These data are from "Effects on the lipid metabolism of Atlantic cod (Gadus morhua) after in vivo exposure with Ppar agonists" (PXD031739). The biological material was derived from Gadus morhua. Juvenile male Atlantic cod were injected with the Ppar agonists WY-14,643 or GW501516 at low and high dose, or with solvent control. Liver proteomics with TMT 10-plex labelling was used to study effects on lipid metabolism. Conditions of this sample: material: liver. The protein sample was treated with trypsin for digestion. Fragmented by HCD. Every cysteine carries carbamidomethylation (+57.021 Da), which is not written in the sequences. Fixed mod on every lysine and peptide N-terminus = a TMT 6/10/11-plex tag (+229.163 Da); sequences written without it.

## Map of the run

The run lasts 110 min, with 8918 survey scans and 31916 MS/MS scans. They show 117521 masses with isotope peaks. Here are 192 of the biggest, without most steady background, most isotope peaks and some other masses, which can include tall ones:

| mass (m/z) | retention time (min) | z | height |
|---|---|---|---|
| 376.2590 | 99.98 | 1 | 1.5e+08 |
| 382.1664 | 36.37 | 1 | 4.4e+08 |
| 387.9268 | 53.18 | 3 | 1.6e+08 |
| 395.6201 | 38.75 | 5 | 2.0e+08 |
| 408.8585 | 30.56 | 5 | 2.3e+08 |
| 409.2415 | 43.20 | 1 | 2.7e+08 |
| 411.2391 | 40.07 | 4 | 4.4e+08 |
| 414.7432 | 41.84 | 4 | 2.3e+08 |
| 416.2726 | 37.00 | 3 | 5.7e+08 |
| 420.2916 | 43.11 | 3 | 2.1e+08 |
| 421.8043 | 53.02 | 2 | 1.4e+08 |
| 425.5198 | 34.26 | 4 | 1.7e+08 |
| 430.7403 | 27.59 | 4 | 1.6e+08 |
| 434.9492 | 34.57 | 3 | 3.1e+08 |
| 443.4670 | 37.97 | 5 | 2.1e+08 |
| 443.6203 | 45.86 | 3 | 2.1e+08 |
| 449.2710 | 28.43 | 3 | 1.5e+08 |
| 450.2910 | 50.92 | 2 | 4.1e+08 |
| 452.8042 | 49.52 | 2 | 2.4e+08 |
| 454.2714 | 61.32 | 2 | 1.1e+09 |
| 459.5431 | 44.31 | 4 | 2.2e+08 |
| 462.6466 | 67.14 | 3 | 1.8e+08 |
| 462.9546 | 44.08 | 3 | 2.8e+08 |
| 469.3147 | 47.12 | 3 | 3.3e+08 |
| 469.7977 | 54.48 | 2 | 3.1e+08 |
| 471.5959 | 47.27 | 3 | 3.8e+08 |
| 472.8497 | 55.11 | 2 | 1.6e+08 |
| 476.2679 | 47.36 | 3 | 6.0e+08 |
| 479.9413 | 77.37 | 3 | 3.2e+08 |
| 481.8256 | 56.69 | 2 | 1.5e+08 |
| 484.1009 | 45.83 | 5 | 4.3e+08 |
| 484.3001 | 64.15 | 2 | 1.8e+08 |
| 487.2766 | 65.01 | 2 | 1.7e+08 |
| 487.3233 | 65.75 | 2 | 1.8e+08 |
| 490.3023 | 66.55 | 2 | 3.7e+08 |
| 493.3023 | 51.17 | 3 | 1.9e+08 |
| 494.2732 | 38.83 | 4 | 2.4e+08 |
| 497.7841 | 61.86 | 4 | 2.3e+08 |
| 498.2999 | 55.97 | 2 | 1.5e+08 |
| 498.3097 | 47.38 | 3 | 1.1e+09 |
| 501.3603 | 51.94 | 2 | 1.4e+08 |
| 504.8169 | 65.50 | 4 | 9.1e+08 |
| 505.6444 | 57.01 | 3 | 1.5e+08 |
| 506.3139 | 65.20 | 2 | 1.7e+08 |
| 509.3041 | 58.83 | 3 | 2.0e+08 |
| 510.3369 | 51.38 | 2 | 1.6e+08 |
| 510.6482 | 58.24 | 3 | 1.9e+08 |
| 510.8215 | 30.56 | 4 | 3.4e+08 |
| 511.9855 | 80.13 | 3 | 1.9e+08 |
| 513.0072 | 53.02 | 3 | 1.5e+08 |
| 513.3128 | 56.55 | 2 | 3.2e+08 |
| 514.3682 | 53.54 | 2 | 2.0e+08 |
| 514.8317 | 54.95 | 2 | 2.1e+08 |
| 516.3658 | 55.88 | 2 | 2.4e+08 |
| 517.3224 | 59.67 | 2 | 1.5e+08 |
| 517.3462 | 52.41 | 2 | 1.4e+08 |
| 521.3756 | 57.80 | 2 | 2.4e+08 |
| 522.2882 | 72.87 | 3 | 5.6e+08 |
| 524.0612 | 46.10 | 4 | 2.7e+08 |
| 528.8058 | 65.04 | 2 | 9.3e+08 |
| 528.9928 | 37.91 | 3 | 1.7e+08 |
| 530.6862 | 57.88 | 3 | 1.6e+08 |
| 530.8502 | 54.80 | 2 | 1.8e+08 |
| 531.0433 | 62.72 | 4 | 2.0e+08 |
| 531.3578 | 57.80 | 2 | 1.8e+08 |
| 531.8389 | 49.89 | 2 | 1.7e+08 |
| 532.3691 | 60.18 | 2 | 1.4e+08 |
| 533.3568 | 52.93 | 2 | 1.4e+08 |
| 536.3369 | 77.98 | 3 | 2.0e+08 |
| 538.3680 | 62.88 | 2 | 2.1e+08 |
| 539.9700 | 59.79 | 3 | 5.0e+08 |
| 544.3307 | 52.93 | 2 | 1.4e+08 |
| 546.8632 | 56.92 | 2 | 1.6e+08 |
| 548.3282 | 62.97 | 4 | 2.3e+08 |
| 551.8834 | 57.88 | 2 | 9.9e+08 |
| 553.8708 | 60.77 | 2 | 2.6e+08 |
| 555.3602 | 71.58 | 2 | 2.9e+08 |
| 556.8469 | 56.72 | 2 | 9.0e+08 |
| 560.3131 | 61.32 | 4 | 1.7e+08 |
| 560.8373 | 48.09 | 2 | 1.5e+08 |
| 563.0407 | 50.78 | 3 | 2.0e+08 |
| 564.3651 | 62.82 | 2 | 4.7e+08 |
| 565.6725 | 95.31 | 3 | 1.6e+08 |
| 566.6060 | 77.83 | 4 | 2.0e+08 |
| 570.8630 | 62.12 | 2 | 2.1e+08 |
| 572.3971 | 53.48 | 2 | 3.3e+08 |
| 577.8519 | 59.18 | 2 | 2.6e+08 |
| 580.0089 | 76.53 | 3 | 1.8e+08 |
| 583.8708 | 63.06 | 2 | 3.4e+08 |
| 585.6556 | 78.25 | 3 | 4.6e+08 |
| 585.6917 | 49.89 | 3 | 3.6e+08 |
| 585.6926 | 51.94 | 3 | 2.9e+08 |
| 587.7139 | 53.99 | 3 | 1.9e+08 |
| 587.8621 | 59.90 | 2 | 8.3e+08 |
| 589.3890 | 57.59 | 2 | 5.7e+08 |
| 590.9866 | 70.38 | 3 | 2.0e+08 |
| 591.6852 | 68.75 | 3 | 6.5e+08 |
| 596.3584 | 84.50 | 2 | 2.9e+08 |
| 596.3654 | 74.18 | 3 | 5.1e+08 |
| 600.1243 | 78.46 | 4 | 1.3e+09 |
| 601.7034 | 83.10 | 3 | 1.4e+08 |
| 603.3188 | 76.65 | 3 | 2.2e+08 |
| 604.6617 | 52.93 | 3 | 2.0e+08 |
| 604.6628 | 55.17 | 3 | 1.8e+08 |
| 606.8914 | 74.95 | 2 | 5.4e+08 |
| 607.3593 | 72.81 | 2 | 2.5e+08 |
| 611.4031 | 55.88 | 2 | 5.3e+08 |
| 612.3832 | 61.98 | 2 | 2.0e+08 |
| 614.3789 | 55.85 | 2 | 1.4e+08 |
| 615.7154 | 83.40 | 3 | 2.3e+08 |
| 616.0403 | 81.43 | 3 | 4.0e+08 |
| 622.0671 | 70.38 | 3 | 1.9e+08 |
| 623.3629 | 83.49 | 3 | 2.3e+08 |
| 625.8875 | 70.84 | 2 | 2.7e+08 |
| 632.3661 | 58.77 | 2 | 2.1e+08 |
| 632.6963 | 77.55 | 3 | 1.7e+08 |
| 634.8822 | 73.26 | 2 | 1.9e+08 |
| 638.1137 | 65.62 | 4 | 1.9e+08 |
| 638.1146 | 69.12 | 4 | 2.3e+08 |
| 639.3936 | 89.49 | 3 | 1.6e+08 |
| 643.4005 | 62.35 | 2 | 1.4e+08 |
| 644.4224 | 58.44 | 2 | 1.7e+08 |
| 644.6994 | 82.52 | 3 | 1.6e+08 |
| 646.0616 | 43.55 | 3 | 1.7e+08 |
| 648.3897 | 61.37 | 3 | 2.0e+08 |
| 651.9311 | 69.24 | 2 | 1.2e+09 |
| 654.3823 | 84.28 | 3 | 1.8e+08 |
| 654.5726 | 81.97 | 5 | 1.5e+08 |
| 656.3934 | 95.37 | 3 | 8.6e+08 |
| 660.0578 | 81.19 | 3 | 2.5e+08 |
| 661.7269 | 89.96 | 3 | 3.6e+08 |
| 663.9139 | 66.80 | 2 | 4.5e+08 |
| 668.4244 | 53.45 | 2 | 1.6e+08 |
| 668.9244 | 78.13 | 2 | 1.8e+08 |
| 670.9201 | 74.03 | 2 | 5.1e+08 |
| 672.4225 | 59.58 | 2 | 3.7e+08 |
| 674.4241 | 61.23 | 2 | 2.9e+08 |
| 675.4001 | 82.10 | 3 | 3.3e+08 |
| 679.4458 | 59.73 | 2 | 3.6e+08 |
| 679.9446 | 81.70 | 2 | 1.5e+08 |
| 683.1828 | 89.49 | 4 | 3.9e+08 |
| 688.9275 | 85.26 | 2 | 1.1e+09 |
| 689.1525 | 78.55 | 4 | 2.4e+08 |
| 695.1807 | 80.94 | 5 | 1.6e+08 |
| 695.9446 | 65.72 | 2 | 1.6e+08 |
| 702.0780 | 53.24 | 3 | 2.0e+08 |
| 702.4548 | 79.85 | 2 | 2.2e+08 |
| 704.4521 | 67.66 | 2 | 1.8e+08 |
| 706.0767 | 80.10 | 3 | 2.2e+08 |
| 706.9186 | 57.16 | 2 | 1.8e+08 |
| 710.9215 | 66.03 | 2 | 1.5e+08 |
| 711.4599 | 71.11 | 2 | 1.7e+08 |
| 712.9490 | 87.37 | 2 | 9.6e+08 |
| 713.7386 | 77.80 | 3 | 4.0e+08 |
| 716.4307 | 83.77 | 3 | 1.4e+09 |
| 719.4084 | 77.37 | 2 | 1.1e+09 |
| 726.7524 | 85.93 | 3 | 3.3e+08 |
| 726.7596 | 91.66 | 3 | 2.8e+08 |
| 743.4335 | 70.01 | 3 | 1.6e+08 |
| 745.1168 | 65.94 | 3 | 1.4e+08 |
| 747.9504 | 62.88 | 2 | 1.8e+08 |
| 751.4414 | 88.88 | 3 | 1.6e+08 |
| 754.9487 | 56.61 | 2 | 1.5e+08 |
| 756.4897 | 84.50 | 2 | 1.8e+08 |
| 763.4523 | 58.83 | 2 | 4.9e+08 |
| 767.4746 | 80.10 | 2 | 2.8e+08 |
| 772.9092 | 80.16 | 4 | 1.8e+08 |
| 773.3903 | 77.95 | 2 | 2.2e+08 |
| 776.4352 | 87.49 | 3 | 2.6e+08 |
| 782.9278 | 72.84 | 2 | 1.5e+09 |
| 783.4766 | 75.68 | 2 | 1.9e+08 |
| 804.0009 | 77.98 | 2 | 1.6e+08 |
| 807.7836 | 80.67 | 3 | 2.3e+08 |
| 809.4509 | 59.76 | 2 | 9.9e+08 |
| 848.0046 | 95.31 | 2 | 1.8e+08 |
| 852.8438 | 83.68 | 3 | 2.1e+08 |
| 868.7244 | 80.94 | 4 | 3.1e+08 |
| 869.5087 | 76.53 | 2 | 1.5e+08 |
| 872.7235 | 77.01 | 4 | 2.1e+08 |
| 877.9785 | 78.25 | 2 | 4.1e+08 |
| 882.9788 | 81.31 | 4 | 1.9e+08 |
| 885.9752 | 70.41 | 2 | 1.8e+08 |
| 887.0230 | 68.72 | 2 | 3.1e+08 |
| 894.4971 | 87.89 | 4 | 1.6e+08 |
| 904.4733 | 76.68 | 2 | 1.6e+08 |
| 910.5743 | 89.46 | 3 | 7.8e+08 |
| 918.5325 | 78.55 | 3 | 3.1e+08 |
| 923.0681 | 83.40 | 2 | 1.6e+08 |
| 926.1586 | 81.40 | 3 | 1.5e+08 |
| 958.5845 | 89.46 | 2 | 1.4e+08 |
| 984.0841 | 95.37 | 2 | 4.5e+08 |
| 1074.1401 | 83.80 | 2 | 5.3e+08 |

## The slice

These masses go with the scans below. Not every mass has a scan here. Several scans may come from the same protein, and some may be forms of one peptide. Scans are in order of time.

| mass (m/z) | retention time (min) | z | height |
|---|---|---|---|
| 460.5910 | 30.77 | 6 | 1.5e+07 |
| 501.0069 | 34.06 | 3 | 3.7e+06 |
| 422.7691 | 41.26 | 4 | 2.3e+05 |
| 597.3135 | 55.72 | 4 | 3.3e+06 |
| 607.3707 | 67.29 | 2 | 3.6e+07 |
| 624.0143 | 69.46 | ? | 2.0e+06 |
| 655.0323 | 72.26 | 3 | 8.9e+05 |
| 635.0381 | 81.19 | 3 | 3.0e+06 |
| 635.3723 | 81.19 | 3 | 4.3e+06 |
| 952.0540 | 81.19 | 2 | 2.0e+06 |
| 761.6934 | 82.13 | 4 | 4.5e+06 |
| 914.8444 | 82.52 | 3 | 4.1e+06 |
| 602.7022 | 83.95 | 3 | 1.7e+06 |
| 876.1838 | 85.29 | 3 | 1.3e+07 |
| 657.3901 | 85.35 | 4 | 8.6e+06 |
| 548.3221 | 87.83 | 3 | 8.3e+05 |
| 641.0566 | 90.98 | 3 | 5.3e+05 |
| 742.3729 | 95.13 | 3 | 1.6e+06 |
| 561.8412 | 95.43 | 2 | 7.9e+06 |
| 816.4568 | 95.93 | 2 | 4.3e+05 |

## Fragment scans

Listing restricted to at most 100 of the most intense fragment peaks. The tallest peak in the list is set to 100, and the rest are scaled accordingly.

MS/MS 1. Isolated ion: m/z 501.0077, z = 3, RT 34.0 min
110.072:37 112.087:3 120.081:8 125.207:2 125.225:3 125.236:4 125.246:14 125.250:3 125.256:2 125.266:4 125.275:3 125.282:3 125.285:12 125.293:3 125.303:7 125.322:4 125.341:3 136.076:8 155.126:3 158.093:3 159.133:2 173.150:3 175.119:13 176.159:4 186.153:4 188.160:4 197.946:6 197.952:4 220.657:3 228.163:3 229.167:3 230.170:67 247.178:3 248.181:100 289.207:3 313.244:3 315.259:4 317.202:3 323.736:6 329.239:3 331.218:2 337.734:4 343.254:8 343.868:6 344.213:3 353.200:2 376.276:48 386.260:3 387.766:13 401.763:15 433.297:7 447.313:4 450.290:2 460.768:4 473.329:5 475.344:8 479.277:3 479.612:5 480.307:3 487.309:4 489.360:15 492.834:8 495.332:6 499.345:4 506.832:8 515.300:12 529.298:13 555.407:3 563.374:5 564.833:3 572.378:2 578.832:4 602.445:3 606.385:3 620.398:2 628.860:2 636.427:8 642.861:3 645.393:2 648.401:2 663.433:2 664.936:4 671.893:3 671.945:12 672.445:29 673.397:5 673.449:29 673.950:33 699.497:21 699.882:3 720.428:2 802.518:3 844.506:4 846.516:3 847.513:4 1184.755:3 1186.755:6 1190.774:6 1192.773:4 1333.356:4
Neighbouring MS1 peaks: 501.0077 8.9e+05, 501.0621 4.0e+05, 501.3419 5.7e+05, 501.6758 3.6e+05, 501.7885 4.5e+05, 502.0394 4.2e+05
Proposed sequence: SKQPLLK
Confidence in the match: almost certain
Protein: R3H domain and coiled-coil containing 1-like (r3hcc1l, A0A8C4Z996)
Ion assignments:
376.28 → y(1)+
489.36 → y(2)+
602.45 → y(3)+
699.50 → y(4)+
317.20 → b(1)+
337.73 → b(2)++
802.52 → b(3)+
401.76 → b(3)++
450.29 → b(4)++
506.83 → b(5)++
563.37 → b(6)++
289.21 → a(1)+
495.33 → precursor-NH3+++
230.17 → tag ion

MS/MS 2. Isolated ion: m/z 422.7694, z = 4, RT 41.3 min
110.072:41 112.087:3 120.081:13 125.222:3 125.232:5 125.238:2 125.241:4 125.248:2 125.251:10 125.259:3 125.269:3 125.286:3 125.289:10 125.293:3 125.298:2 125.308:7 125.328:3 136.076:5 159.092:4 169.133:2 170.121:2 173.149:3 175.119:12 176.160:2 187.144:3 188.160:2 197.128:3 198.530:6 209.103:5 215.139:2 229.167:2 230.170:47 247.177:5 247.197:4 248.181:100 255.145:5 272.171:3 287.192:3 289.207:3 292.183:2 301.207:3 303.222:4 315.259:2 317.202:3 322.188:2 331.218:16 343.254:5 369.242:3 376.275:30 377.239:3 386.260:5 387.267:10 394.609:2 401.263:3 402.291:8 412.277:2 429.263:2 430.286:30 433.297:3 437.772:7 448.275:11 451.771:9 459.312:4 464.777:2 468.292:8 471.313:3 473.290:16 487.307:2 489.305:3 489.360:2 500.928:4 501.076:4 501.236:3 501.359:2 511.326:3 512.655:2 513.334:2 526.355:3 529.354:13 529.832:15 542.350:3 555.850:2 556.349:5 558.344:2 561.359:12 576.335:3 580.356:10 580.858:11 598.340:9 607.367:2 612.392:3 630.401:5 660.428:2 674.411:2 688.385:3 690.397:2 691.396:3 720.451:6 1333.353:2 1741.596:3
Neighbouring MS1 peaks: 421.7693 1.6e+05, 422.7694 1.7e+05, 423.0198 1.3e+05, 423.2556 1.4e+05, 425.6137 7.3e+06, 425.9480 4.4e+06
Proposed sequence: TVVTLAHLRPVPR
Confidence in the match: almost certain
Protein: E3 ubiquitin-protein ligase NRDP1 (rnf41, A0A8C5FS74)
Ion assignments:
175.12 → y(1)+
272.17 → y(2)+
468.29 → y(4)+
369.24 → y(6)++
437.77 → y(7)++
292.18 → y(7)+++
473.29 → y(8)++
529.83 → y(9)++
580.36 → y(10)++
331.22 → b(1)+
430.29 → b(2)+
529.35 → b(3)+
630.40 → b(4)+
255.15 → y(2)-NH3+
607.37 → y(5)-NH3+
720.45 → y(6)-NH3+
464.78 → y(8)-NH3++
412.28 → b(2)-H2O+
612.39 → b(4)-H2O+
303.22 → a(1)+
402.29 → a(2)+
501.36 → a(3)+
322.19 → internal LAH
110.07 → Imm-H
112.09 → Imm-R-NH3
230.17 → tag ion
580.86 → y(10)++ M+1

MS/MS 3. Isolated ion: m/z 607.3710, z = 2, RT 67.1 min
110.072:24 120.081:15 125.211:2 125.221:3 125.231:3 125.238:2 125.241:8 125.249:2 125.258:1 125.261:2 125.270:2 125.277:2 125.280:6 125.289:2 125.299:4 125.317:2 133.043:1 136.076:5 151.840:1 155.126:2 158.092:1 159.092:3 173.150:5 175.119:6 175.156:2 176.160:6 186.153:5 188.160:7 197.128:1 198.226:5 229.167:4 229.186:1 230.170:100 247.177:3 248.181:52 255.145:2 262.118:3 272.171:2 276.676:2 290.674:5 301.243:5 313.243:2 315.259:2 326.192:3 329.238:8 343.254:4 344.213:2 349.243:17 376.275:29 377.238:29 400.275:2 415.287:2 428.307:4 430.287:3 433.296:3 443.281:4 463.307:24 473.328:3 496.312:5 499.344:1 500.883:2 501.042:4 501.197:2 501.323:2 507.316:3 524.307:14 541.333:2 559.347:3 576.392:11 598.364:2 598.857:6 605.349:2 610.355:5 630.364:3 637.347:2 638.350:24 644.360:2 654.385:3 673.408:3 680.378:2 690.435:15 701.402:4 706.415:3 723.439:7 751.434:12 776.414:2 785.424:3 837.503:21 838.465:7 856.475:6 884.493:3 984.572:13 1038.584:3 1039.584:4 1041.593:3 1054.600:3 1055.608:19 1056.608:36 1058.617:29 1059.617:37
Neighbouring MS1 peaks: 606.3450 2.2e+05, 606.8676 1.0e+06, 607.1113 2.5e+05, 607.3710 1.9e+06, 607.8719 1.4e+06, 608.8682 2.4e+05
Proposed sequence: not identified

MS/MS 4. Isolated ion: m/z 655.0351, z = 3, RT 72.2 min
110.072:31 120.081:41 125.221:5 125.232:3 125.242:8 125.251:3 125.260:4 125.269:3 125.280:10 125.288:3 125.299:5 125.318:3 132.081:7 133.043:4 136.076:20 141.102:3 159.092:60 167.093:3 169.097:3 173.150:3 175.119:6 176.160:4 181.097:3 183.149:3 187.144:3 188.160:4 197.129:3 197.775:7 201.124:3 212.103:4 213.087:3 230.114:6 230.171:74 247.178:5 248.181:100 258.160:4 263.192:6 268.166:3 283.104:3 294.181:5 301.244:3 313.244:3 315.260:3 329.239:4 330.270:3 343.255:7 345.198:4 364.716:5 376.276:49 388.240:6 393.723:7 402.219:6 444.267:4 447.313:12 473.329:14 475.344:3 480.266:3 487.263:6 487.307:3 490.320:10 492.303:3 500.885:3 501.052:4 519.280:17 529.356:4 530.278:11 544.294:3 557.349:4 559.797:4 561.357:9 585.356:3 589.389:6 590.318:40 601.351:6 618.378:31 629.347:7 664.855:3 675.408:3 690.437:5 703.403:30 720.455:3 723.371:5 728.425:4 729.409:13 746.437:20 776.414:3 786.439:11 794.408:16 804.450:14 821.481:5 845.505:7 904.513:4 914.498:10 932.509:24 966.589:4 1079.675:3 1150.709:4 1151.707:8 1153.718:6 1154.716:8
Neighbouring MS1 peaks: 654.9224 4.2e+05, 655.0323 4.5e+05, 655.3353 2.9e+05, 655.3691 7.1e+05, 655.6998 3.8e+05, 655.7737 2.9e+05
Proposed sequence: SAMALTQWVQGNAK
Confidence in the match: almost certain
Protein: RNA helicase (ifih1, A0A8C5AGB0)
Ion assignments:
376.28 → y(1)+
447.31 → y(2)+
561.36 → y(3)+
618.38 → y(4)+
746.44 → y(5)+
845.51 → y(6)+
388.24 → b(2)+
519.28 → b(3)+
590.32 → b(4)+
703.40 → b(5)+
804.45 → b(6)+
932.51 → b(7)+
601.35 → y(4)-NH3+
729.41 → y(5)-NH3+
786.44 → b(6)-H2O+
914.50 → b(7)-H2O+
675.41 → a(5)+
904.51 → a(7)+
159.09 → Imm-W
230.17 → tag ion

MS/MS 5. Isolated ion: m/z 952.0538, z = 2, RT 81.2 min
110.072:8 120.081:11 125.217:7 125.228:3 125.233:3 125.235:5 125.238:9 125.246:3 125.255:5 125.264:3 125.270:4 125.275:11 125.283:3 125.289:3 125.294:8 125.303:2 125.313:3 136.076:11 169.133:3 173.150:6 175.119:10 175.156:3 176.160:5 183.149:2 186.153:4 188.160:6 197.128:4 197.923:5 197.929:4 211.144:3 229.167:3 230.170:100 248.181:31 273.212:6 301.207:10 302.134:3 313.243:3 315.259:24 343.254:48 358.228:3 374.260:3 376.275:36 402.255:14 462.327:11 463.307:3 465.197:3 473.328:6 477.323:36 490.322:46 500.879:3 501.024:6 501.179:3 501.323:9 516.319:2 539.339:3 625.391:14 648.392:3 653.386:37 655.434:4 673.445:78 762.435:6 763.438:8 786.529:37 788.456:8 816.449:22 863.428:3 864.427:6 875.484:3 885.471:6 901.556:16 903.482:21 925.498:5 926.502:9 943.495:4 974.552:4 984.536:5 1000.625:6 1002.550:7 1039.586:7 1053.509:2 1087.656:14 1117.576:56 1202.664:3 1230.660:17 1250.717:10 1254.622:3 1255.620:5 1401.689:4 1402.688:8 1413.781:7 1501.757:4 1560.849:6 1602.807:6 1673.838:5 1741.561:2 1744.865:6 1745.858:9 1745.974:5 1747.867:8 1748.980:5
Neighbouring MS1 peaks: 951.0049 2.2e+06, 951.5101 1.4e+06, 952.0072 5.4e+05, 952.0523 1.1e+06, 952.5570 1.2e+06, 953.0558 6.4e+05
Proposed sequence: LFYYSVDLPVTK
Confidence in the match: almost certain
Protein: NADH dehydrogenase [ubiquinone] 1 beta subcomplex subunit 10 (NDUFB10, A0A8C4ZD04)
Ion assignments:
376.28 → y(1)+
477.32 → y(2)+
673.45 → y(4)+
786.53 → y(5)+
901.56 → y(6)+
1000.63 → y(7)+
1087.66 → y(8)+
1250.72 → y(9)+
1413.78 → y(10)+
1560.85 → y(11)+
343.25 → b(1)+
490.32 → b(2)+
653.39 → b(3)+
816.45 → b(4)+
903.48 → b(5)+
1002.55 → b(6)+
1117.58 → b(7)+
1230.66 → b(8)+
655.43 → y(4)-H2O+
885.47 → b(5)-H2O+
984.54 → b(6)-H2O+
315.26 → a(1)+
462.33 → a(2)+
625.39 → a(3)+
788.46 → a(4)+
875.48 → a(5)+
974.55 → a(6)+
1202.66 → a(8)+
169.13 → internal PV-CO
183.15 → internal LP-CO
197.13 → internal PV
211.14 → internal LP
302.13 → internal SVD
465.20 → internal YSVD
120.08 → Imm-F
136.08 → Imm-Y
230.17 → tag ion

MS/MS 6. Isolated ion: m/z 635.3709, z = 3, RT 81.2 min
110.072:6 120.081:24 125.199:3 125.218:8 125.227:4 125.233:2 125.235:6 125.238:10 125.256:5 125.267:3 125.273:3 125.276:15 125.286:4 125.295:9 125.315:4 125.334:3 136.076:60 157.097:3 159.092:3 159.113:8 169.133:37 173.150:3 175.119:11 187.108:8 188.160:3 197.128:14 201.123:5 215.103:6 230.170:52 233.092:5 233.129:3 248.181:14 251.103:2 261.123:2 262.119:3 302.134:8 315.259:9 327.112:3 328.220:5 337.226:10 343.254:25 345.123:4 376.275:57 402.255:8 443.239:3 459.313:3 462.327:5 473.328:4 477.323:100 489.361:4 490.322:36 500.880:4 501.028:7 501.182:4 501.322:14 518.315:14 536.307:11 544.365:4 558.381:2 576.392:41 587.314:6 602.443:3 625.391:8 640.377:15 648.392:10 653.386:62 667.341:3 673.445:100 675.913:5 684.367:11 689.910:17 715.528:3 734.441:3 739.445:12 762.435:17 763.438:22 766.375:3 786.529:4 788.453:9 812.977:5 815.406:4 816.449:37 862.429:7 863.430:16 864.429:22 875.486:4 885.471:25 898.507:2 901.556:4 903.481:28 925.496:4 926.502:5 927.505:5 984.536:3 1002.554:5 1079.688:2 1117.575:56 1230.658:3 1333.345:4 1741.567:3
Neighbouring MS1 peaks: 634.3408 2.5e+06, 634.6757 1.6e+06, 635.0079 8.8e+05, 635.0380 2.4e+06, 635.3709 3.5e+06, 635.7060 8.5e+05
Proposed sequence: LFYYSVDLPVTK at M+1
Confidence in the match: almost certain
Protein: NADH dehydrogenase [ubiquinone] 1 beta subcomplex subunit 10 (NDUFB10, A0A8C4ZD04)
Ion assignments:
376.28 → y(1)+
477.32 → y(2)+
576.39 → y(3)+
673.45 → y(4)+
337.23 → y(4)++
786.53 → y(5)+
901.56 → y(6)+
343.25 → b(1)+
490.32 → b(2)+
653.39 → b(3)+
816.45 → b(4)+
903.48 → b(5)+
1002.55 → b(6)+
1117.58 → b(7)+
1230.66 → b(8)+
459.31 → y(2)-H2O+
558.38 → y(3)-H2O+
328.22 → y(4)-H2O++
885.47 → b(5)-H2O+
984.54 → b(6)-H2O+
315.26 → a(1)+
462.33 → a(2)+
625.39 → a(3)+
788.45 → a(4)+
875.49 → a(5)+
159.11 → internal SV-CO
169.13 → internal PV-CO
187.11 → internal SV
197.13 → internal PV
201.12 → internal VT
215.10 → internal VD
233.09 → internal YS-H2O
251.10 → internal YS
302.13 → internal SVD
120.08 → Imm-F
136.08 → Imm-Y
230.17 → tag ion

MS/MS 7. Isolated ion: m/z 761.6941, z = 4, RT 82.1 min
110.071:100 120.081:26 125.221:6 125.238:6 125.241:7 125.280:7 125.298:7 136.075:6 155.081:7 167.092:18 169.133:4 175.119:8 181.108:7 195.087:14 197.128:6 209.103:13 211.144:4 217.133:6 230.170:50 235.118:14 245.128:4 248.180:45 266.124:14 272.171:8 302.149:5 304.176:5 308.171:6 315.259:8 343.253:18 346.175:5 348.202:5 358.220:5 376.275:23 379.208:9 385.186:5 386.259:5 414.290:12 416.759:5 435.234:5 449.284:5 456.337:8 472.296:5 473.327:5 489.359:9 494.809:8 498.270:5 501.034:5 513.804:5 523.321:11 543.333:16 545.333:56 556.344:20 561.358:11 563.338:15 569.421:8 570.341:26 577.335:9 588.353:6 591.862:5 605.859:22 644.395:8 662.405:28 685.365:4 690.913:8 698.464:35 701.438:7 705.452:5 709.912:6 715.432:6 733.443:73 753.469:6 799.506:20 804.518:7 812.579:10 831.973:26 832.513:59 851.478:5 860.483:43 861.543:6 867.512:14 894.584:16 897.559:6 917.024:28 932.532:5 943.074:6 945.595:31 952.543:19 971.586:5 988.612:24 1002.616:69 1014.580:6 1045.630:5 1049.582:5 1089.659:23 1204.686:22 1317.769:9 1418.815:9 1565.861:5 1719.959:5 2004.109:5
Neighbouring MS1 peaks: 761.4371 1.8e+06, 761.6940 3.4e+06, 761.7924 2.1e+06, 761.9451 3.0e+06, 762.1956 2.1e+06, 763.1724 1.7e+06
Proposed sequence: LAFTAVLGHALGPFTIDTPVKYPR at M+1
Confidence in the match: almost certain
Protein: C1q domain-containing protein (A0A8C4ZTP5)
Ion assignments:
175.12 → y(1)+
272.17 → y(2)+
435.23 → y(3)+
988.61 → y(6)+
494.81 → y(6)++
1089.66 → y(7)+
545.33 → y(7)++
1204.69 → y(8)+
1317.77 → y(9)+
1418.82 → y(10)+
709.91 → y(10)++
831.97 → y(12)++
1719.96 → y(13)+
860.48 → y(13)++
917.02 → y(14)++
952.54 → y(15)++
1049.58 → y(17)++
343.25 → b(1)+
414.29 → b(2)+
561.36 → b(3)+
662.41 → b(4)+
733.44 → b(5)+
832.51 → b(6)+
945.60 → b(7)+
1002.62 → b(8)+
570.34 → b(9)++
605.86 → b(10)++
690.91 → b(12)++
971.59 → y(6)-NH3+
851.48 → y(13)-H2O++
644.40 → b(4)-H2O+
715.43 → b(5)-H2O+
315.26 → a(1)+
705.45 → a(5)+
804.52 → a(6)+
155.08 → internal GP
167.09 → internal GH-CO
169.13 → internal PV-CO
181.11 → internal HA-CO
195.09 → internal GH
197.13 → internal PV
209.10 → internal HA
217.13 → internal PF-CO
245.13 → internal PF
266.12 → internal GHA
302.15 → internal GPF
308.17 → internal LGH
346.18 → internal PFT
379.21 → internal LGHA
110.07 → Imm-H
120.08 → Imm-F
136.08 → Imm-Y
230.17 → tag ion

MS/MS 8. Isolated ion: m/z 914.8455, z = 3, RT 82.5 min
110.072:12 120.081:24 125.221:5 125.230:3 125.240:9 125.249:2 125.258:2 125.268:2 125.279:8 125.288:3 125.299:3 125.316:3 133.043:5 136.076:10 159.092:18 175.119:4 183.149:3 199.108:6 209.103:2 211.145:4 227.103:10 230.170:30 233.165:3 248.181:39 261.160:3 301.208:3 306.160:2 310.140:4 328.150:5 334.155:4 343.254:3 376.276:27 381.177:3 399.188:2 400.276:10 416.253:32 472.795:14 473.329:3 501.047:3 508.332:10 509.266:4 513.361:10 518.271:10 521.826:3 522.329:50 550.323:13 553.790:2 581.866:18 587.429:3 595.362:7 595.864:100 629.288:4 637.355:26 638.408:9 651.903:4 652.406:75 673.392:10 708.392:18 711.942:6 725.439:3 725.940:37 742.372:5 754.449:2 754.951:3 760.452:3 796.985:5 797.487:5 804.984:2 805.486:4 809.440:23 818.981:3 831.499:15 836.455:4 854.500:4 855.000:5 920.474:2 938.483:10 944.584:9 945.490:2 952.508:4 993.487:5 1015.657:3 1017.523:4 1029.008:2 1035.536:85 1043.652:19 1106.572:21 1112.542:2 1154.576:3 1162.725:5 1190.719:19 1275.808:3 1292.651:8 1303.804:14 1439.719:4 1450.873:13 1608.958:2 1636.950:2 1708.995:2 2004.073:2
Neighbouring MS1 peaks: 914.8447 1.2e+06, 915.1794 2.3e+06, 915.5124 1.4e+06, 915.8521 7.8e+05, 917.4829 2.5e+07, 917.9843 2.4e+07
Proposed sequence: no confident match

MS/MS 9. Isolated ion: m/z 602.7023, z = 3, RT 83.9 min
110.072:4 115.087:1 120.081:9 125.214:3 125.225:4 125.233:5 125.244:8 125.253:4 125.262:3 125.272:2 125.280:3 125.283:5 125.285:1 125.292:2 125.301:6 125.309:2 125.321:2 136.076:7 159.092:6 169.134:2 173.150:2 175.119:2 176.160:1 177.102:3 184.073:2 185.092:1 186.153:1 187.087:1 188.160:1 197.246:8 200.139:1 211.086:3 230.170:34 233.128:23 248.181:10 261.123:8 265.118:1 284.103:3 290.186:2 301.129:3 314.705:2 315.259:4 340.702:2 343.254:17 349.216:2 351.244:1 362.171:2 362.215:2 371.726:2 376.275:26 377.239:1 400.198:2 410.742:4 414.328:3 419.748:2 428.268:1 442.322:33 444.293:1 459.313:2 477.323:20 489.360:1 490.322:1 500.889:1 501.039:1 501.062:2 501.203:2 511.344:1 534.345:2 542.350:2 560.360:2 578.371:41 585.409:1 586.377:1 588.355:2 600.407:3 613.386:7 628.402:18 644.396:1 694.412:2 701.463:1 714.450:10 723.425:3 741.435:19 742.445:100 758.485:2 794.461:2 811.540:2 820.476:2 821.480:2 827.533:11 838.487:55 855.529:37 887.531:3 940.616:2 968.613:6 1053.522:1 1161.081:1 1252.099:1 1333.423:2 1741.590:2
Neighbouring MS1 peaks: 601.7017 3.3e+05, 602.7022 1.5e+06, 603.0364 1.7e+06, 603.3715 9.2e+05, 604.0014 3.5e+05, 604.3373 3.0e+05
Proposed sequence: LVWNLLPYTTK
Confidence in the match: almost certain
Protein: Signal transducer and activator of transcription (LOC115530936, A0A8C5A6E9)
Ion assignments:
376.28 → y(1)+
477.32 → y(2)+
578.37 → y(3)+
741.44 → y(4)+
838.49 → y(5)+
419.75 → y(5)++
343.25 → b(1)+
442.32 → b(2)+
628.40 → b(3)+
742.45 → b(4)+
855.53 → b(5)+
968.61 → b(6)+
459.31 → y(2)-H2O+
560.36 → y(3)-H2O+
723.43 → y(4)-H2O+
362.22 → y(4)-H2O++
820.48 → y(5)-H2O+
410.74 → y(5)-H2O++
315.26 → a(1)+
414.33 → a(2)+
600.41 → a(3)+
714.45 → a(4)+
827.53 → a(5)+
940.62 → a(6)+
233.13 → internal PY-CO
261.12 → internal PY
265.12 → internal YT
301.13 → internal WN
362.17 → internal PYT
400.20 → internal VWN
136.08 → Imm-Y
159.09 → Imm-W
230.17 → tag ion
821.48 → y(5)-H2O+ M+1

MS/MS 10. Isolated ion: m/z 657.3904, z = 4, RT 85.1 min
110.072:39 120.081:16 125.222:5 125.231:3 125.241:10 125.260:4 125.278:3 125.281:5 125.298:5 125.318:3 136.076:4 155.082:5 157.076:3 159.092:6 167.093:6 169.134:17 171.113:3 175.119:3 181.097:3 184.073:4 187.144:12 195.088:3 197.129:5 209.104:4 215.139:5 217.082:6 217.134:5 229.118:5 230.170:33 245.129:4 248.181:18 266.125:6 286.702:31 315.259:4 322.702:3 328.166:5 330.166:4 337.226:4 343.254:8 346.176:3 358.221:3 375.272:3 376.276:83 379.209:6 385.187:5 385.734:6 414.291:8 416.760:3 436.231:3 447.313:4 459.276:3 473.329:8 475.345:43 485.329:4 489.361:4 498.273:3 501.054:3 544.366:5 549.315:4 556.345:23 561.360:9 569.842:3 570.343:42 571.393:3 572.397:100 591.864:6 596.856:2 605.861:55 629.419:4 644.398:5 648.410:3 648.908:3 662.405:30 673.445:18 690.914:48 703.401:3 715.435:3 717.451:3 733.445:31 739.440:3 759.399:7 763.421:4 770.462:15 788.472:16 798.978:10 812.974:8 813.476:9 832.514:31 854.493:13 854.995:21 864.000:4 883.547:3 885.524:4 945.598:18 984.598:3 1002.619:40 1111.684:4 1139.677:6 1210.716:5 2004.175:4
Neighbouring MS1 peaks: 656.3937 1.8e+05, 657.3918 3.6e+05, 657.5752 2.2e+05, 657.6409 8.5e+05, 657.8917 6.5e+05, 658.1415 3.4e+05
Proposed sequence: LAFTAVLGHALGPFTIDTPVK
Confidence in the match: almost certain
Protein: C1q domain-containing protein (A0A8C4ZTP5)
Ion assignments:
376.28 → y(1)+
475.35 → y(2)+
572.40 → y(3)+
286.70 → y(3)++
673.45 → y(4)+
337.23 → y(4)++
788.47 → y(5)+
343.25 → b(1)+
414.29 → b(2)+
561.36 → b(3)+
662.41 → b(4)+
733.45 → b(5)+
832.51 → b(6)+
945.60 → b(7)+
1002.62 → b(8)+
1139.68 → b(9)+
570.34 → b(9)++
1210.72 → b(10)+
605.86 → b(10)++
690.91 → b(12)++
739.44 → b(13)++
812.97 → b(14)++
770.46 → y(5)-H2O+
385.73 → y(5)-H2O++
883.55 → y(6)-H2O+
644.40 → b(4)-H2O+
715.44 → b(5)-H2O+
596.86 → b(10)-H2O++
854.49 → b(15)-H2O++
315.26 → a(1)+
1111.68 → a(9)+
155.08 → internal GP
167.09 → internal GH-CO
169.13 → internal PV-CO
171.11 → internal AV
187.14 → internal TI-CO
195.09 → internal GH
197.13 → internal PV
209.10 → internal HA
215.14 → internal TI
217.08 → internal DT
217.13 → internal PF-CO
229.12 → internal ID
245.13 → internal PF
266.13 → internal GHA
328.17 → internal PFT-H2O
330.17 → internal TID
346.18 → internal PFT
379.21 → internal LGHA
110.07 → Imm-H
120.08 → Imm-F
230.17 → tag ion
813.48 → b(14)++ M+1
855.00 → b(15)-H2O++ M+1

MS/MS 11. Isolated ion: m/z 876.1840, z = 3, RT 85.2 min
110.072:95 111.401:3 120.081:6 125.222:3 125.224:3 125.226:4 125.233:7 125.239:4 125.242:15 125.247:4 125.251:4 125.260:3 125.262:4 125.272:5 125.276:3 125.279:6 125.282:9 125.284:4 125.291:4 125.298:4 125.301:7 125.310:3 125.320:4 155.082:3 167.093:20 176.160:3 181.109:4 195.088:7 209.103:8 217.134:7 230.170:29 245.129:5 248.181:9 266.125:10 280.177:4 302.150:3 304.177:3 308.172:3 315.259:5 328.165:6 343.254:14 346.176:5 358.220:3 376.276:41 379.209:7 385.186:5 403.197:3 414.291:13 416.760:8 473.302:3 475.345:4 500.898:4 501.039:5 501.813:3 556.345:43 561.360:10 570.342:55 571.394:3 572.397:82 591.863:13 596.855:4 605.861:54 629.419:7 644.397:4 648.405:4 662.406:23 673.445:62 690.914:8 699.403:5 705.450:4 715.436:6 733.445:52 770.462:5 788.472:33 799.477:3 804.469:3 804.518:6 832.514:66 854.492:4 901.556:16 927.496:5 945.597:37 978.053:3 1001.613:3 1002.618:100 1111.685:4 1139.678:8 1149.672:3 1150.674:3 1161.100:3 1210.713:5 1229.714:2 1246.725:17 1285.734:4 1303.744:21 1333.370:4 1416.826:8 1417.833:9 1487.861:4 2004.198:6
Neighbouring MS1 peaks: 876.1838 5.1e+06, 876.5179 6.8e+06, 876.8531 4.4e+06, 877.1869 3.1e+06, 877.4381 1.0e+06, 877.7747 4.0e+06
The same neutral mass as scan 10, in a different charge state and at about the same time. Recurring here: that scan's b(10)+, b(10)++, b(12)++, y(1)+, y(2)+, y(3)+, y(4)+ and y(5)+.
Proposed sequence: LAFTAVLGHALGPFTIDTPVK
Confidence in the match: almost certain
Protein: C1q domain-containing protein (A0A8C4ZTP5)
Ion assignments:
376.28 → y(1)+
475.35 → y(2)+
572.40 → y(3)+
673.45 → y(4)+
788.47 → y(5)+
901.56 → y(6)+
1149.67 → y(8)+
1246.73 → y(9)+
1303.74 → y(10)+
1416.83 → y(11)+
1487.86 → y(12)+
343.25 → b(1)+
414.29 → b(2)+
561.36 → b(3)+
662.41 → b(4)+
733.45 → b(5)+
832.51 → b(6)+
945.60 → b(7)+
1002.62 → b(8)+
1139.68 → b(9)+
570.34 → b(9)++
1210.71 → b(10)+
605.86 → b(10)++
690.91 → b(12)++
770.46 → y(5)-H2O+
1285.73 → y(10)-H2O+
644.40 → b(4)-H2O+
715.44 → b(5)-H2O+
596.86 → b(10)-H2O++
854.49 → b(15)-H2O++
315.26 → a(1)+
705.45 → a(5)+
804.52 → a(6)+
1111.69 → a(9)+
155.08 → internal GP
167.09 → internal GH-CO
181.11 → internal HA-CO
195.09 → internal GH
209.10 → internal HA
217.13 → internal PF-CO
245.13 → internal PF
266.13 → internal GHA
302.15 → internal GPF
308.17 → internal LGH
328.17 → internal PFT-H2O
346.18 → internal PFT
379.21 → internal LGHA
403.20 → internal GPFT
110.07 → Imm-H
120.08 → Imm-F
230.17 → tag ion
1150.67 → y(8)+ M+1
1417.83 → y(11)+ M+1

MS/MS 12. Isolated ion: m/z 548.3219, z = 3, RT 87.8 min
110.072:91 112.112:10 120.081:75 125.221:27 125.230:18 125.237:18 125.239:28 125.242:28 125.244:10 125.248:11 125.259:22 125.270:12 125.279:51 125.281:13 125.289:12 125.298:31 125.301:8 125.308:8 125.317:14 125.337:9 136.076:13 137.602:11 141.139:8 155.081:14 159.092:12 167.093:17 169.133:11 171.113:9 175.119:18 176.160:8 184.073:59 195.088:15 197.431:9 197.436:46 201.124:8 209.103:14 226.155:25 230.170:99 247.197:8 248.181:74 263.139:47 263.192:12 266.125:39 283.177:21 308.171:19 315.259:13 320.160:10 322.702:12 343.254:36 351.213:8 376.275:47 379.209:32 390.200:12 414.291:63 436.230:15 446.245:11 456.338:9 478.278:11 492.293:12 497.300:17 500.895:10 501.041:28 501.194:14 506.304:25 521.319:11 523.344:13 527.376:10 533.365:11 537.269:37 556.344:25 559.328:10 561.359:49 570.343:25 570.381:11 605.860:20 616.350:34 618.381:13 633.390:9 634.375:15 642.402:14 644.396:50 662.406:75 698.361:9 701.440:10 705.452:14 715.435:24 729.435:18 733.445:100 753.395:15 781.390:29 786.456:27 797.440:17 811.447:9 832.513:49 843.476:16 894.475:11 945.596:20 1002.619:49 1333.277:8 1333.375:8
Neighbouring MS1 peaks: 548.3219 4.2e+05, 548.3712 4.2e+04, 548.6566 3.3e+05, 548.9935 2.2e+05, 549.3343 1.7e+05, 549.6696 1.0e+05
Compared with scan 11, the neutral mass is about 983.59 Da lighter. Recurring here: that scan's b(3)+, b(4)+, b(5)+, b(6)+, b(7)+, b(8)+, b(9)++ and b(10)++. Moved by the same mass: scan 11's y(9)+ to 263.14 (y(2)+ here), y(10)+ to 320.16 (y(3)+ here).
Proposed sequence: LAFTAVLGHALGPF
Confidence in the match: almost certain
Protein: C1q domain-containing protein (A0A8C4ZTP5)
Ion assignments:
263.14 → y(2)+
320.16 → y(3)+
698.36 → y(7)+
811.45 → y(8)+
343.25 → b(1)+
414.29 → b(2)+
561.36 → b(3)+
662.41 → b(4)+
733.45 → b(5)+
832.51 → b(6)+
945.60 → b(7)+
1002.62 → b(8)+
570.34 → b(9)++
605.86 → b(10)++
644.40 → b(4)-H2O+
715.44 → b(5)-H2O+
315.26 → a(1)+
533.37 → a(3)+
705.45 → a(5)+
266.13 → internal GHA
308.17 → internal LGH
379.21 → internal LGHA
110.07 → Imm-H
120.08 → Imm-F
230.17 → tag ion

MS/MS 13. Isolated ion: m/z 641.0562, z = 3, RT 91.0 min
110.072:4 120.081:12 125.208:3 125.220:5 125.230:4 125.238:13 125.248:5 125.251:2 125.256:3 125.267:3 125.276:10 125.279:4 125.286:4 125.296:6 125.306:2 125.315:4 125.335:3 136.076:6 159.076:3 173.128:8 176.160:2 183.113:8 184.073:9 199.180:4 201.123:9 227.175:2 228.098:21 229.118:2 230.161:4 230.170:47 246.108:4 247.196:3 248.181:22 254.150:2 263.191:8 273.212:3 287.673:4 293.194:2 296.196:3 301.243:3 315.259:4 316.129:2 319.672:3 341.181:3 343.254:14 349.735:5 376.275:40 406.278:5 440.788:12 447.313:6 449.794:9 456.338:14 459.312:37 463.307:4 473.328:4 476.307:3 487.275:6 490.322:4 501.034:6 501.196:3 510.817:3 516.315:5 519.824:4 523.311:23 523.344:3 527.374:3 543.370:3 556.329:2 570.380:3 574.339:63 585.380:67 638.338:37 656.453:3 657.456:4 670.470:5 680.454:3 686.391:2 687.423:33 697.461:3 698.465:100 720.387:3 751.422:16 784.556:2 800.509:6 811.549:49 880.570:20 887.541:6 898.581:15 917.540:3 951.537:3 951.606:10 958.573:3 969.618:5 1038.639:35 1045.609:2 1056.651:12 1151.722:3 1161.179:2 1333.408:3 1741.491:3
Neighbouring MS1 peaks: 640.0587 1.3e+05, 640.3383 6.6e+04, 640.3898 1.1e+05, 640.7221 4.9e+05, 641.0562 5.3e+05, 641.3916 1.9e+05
Proposed sequence: LIELLSASLLDM[+15.9949]K at M+1
Confidence in the match: almost certain
Protein: RNA helicase (ifih1, A0A8C5AGB0)
Ion assignments:
376.28 → y(1)+
523.31 → y(2)+
638.34 → y(3)+
319.67 → y(3)++
751.42 → y(4)+
951.54 → y(6)+
343.25 → b(1)+
456.34 → b(2)+
585.38 → b(3)+
698.47 → b(4)+
811.55 → b(5)+
898.58 → b(6)+
969.62 → b(7)+
1056.65 → b(8)+
459.31 → y(2)-CH4SO+
574.34 → y(3)-CH4SO+
287.67 → y(3)-CH4SO++
687.42 → y(4)-CH4SO+
800.51 → y(5)-CH4SO+
887.54 → y(6)-CH4SO+
958.57 → y(7)-CH4SO+
1045.61 → y(8)-CH4SO+
680.45 → b(4)-H2O+
880.57 → b(6)-H2O+
951.61 → b(7)-H2O+
1038.64 → b(8)-H2O+
1151.72 → b(9)-H2O+
315.26 → a(1)+
670.47 → a(4)+
159.08 → internal SA
173.13 → internal LS-CO
183.11 → internal LS-H2O
199.18 → internal LL-CO
201.12 → internal LS
227.18 → internal LL
228.10 → internal SAS-H2O
229.12 → internal LD
246.11 → internal SAS
230.17 → tag ion

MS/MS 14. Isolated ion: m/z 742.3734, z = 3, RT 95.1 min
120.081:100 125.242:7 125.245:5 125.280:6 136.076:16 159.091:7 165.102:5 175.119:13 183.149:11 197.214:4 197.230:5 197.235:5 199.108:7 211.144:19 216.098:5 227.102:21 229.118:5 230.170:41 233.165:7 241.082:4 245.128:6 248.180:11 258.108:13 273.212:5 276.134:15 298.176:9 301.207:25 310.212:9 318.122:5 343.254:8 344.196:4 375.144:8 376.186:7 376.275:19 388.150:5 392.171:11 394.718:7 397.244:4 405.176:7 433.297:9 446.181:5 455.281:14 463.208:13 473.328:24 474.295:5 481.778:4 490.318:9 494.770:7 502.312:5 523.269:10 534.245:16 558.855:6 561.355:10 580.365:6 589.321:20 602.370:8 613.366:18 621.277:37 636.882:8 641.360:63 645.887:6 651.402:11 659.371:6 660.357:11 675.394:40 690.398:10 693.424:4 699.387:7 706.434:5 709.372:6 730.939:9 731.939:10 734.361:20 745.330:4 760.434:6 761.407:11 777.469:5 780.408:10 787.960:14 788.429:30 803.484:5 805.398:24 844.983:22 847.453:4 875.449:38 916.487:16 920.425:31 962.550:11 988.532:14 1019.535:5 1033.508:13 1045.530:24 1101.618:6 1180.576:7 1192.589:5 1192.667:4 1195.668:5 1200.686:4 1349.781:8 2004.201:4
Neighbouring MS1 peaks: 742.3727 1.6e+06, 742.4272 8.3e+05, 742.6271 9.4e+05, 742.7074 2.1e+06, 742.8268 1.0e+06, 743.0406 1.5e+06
Proposed sequence: APGWFQEFLDALSAAGCR
Confidence in the match: almost certain
Protein: RNA helicase (ifih1, A0A8C5AGB0)
Ion assignments:
175.12 → y(1)+
392.17 → y(3)+
463.21 → y(4)+
534.25 → y(5)+
621.28 → y(6)+
734.36 → y(7)+
805.40 → y(8)+
920.43 → y(9)+
1033.51 → y(10)+
1180.58 → y(11)+
301.21 → b(1)+
455.28 → b(3)+
641.36 → b(4)+
788.43 → b(5)+
916.49 → b(6)+
1045.53 → b(7)+
1192.59 → b(8)+
318.12 → y(2)-NH3+
375.14 → y(3)-NH3+
446.18 → y(4)-NH3+
273.21 → a(1)+
613.37 → a(4)+
760.43 → a(5)+
376.19 → internal FLD
405.18 → internal FQE
745.33 → internal PGWFQE
120.08 → Imm-F
159.09 → Imm-W
230.17 → tag ion

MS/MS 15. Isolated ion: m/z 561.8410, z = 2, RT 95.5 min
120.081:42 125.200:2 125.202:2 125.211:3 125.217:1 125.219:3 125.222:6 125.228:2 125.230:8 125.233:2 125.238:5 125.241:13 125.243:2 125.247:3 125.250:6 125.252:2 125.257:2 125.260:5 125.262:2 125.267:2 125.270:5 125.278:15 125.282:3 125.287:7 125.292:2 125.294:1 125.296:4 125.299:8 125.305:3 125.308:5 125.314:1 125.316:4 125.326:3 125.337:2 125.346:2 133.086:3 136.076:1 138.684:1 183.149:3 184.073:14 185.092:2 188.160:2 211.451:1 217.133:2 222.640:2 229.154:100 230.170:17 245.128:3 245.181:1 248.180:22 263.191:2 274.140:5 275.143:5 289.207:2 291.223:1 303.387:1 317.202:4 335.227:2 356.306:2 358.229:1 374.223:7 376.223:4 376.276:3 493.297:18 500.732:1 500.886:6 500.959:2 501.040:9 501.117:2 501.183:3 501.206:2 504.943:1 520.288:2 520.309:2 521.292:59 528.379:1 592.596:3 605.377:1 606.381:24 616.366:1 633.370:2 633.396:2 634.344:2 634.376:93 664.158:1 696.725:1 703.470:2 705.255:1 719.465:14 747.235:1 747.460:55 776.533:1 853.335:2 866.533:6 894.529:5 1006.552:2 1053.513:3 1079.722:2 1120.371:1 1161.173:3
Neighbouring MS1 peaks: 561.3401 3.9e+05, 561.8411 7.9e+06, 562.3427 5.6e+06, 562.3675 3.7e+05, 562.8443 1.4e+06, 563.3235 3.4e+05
Proposed sequence: SGFLLFPL
Confidence in the match: highly likely
Protein: C1q domain-containing protein (A0A8C4ZTP5)
Ion assignments:
229.15 → y(2)+
376.22 → y(3)+
317.20 → b(1)+
374.22 → b(2)+
521.29 → b(3)+
634.38 → b(4)+
747.46 → b(5)+
894.53 → b(6)+
616.37 → b(4)-H2O+
289.21 → a(1)+
493.30 → a(3)+
606.38 → a(4)+
719.47 → a(5)+
866.53 → a(6)+
217.13 → internal FP-CO
245.13 → internal FP
120.08 → Imm-F
230.17 → tag ion

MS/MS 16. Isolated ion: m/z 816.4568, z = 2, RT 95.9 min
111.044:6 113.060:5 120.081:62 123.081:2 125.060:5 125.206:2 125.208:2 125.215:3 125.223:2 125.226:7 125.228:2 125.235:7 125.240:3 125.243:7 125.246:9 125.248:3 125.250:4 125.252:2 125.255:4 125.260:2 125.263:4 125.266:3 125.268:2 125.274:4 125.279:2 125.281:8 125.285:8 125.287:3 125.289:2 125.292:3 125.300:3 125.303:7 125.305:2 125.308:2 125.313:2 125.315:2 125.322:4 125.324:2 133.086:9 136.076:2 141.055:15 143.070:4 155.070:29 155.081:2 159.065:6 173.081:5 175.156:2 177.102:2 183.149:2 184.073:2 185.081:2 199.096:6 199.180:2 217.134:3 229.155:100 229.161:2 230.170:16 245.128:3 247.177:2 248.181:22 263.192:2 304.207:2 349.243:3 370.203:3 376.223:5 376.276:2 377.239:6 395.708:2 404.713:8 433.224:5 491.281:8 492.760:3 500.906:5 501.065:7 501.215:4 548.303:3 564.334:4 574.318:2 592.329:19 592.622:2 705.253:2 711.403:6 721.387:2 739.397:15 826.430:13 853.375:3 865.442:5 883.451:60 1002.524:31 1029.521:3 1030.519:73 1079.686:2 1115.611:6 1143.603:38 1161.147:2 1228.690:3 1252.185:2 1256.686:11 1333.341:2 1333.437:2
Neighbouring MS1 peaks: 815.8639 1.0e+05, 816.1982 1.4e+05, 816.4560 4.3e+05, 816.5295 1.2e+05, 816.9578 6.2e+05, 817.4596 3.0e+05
Against scan 15, this peptide measures about 509.23 Da heavier. Recurring here: that scan's y(2)+ and y(3)+. Shifted by that mass: that scan's b(1)+ to 826.43 (b(5)+ here), b(2)+ to 883.45 (b(6)+ here), b(3)+ to 1030.52 (b(7)+ here), b(4)+ to 1143.60 (b(8)+ here), b(5)+ to 1256.69 (b(9)+ here).
Proposed sequence: FNTFSGFLLFPL
Confidence in the match: almost certain
Protein: a variant or close relative of C1q domain-containing protein (A0A8C4ZTP5)
Ion assignments:
229.16 → y(2)+
376.22 → y(3)+
377.24 → b(1)+
491.28 → b(2)+
592.33 → b(3)+
739.40 → b(4)+
826.43 → b(5)+
883.45 → b(6)+
1030.52 → b(7)+
1143.60 → b(8)+
1256.69 → b(9)+
574.32 → b(3)-H2O+
721.39 → b(4)-H2O+
865.44 → b(6)-H2O+
349.24 → a(1)+
564.33 → a(3)+
711.40 → a(4)+
1002.52 → a(7)+
1115.61 → a(8)+
1228.69 → a(9)+
217.13 → internal FP-CO
245.13 → internal FP
120.08 → Imm-F
230.17 → tag ion

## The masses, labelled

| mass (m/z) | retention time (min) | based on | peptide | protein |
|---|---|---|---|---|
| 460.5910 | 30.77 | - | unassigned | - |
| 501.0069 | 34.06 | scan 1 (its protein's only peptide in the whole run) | SKQPLLK | r3hcc1l (rests on one peptide) |
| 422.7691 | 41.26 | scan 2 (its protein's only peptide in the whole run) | TVVTLAHLRPVPR | rnf41 (rests on one peptide) |
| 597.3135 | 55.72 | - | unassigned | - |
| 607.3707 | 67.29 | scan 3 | unassigned | - |
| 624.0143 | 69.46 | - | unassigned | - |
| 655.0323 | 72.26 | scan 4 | SAMALTQWVQGNAK | ifih1 |
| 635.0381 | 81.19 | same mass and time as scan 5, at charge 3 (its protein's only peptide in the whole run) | LFYYSVDLPVTK | NDUFB10 (rests on one peptide) |
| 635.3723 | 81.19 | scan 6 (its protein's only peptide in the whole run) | LFYYSVDLPVTK at M+1 | NDUFB10 (rests on one peptide) |
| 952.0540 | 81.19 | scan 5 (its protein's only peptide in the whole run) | LFYYSVDLPVTK | NDUFB10 (rests on one peptide) |
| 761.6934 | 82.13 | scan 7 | LAFTAVLGHALGPFTIDTPVKYPR at M+1 | C1q domain-containing protein (A0A8C4ZTP5) |
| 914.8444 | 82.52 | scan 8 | unassigned | - |
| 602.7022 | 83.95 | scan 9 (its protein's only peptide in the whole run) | LVWNLLPYTTK | Signal transducer and activator of transcription (A0A8C5A6E9) (rests on one peptide) |
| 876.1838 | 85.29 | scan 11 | LAFTAVLGHALGPFTIDTPVK | C1q domain-containing protein (A0A8C4ZTP5) |
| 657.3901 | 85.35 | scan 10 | LAFTAVLGHALGPFTIDTPVK | C1q domain-containing protein (A0A8C4ZTP5) |
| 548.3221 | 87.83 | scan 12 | LAFTAVLGHALGPF | C1q domain-containing protein (A0A8C4ZTP5) |
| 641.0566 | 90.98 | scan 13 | LIELLSASLLDM[+15.9949]K at M+1 | ifih1 |
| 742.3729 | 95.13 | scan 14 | APGWFQEFLDALSAAGCR | ifih1 |
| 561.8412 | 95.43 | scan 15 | SGFLLFPL | C1q domain-containing protein (A0A8C4ZTP5) |
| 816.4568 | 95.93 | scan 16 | FNTFSGFLLFPL | a variant or close relative of C1q domain-containing protein (A0A8C4ZTP5) |

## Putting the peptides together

- Scans 4, 13 and 14: 3 peptides of RNA helicase (ifih1, A0A8C5AGB0). These scans cover residues 69-86, 105-117 and 688-701 of its 987 residues.
- Scans 7, 10, 11, 12, 15 and 16: 5 peptides of C1q domain-containing protein (A0A8C4ZTP5) or of its close relatives.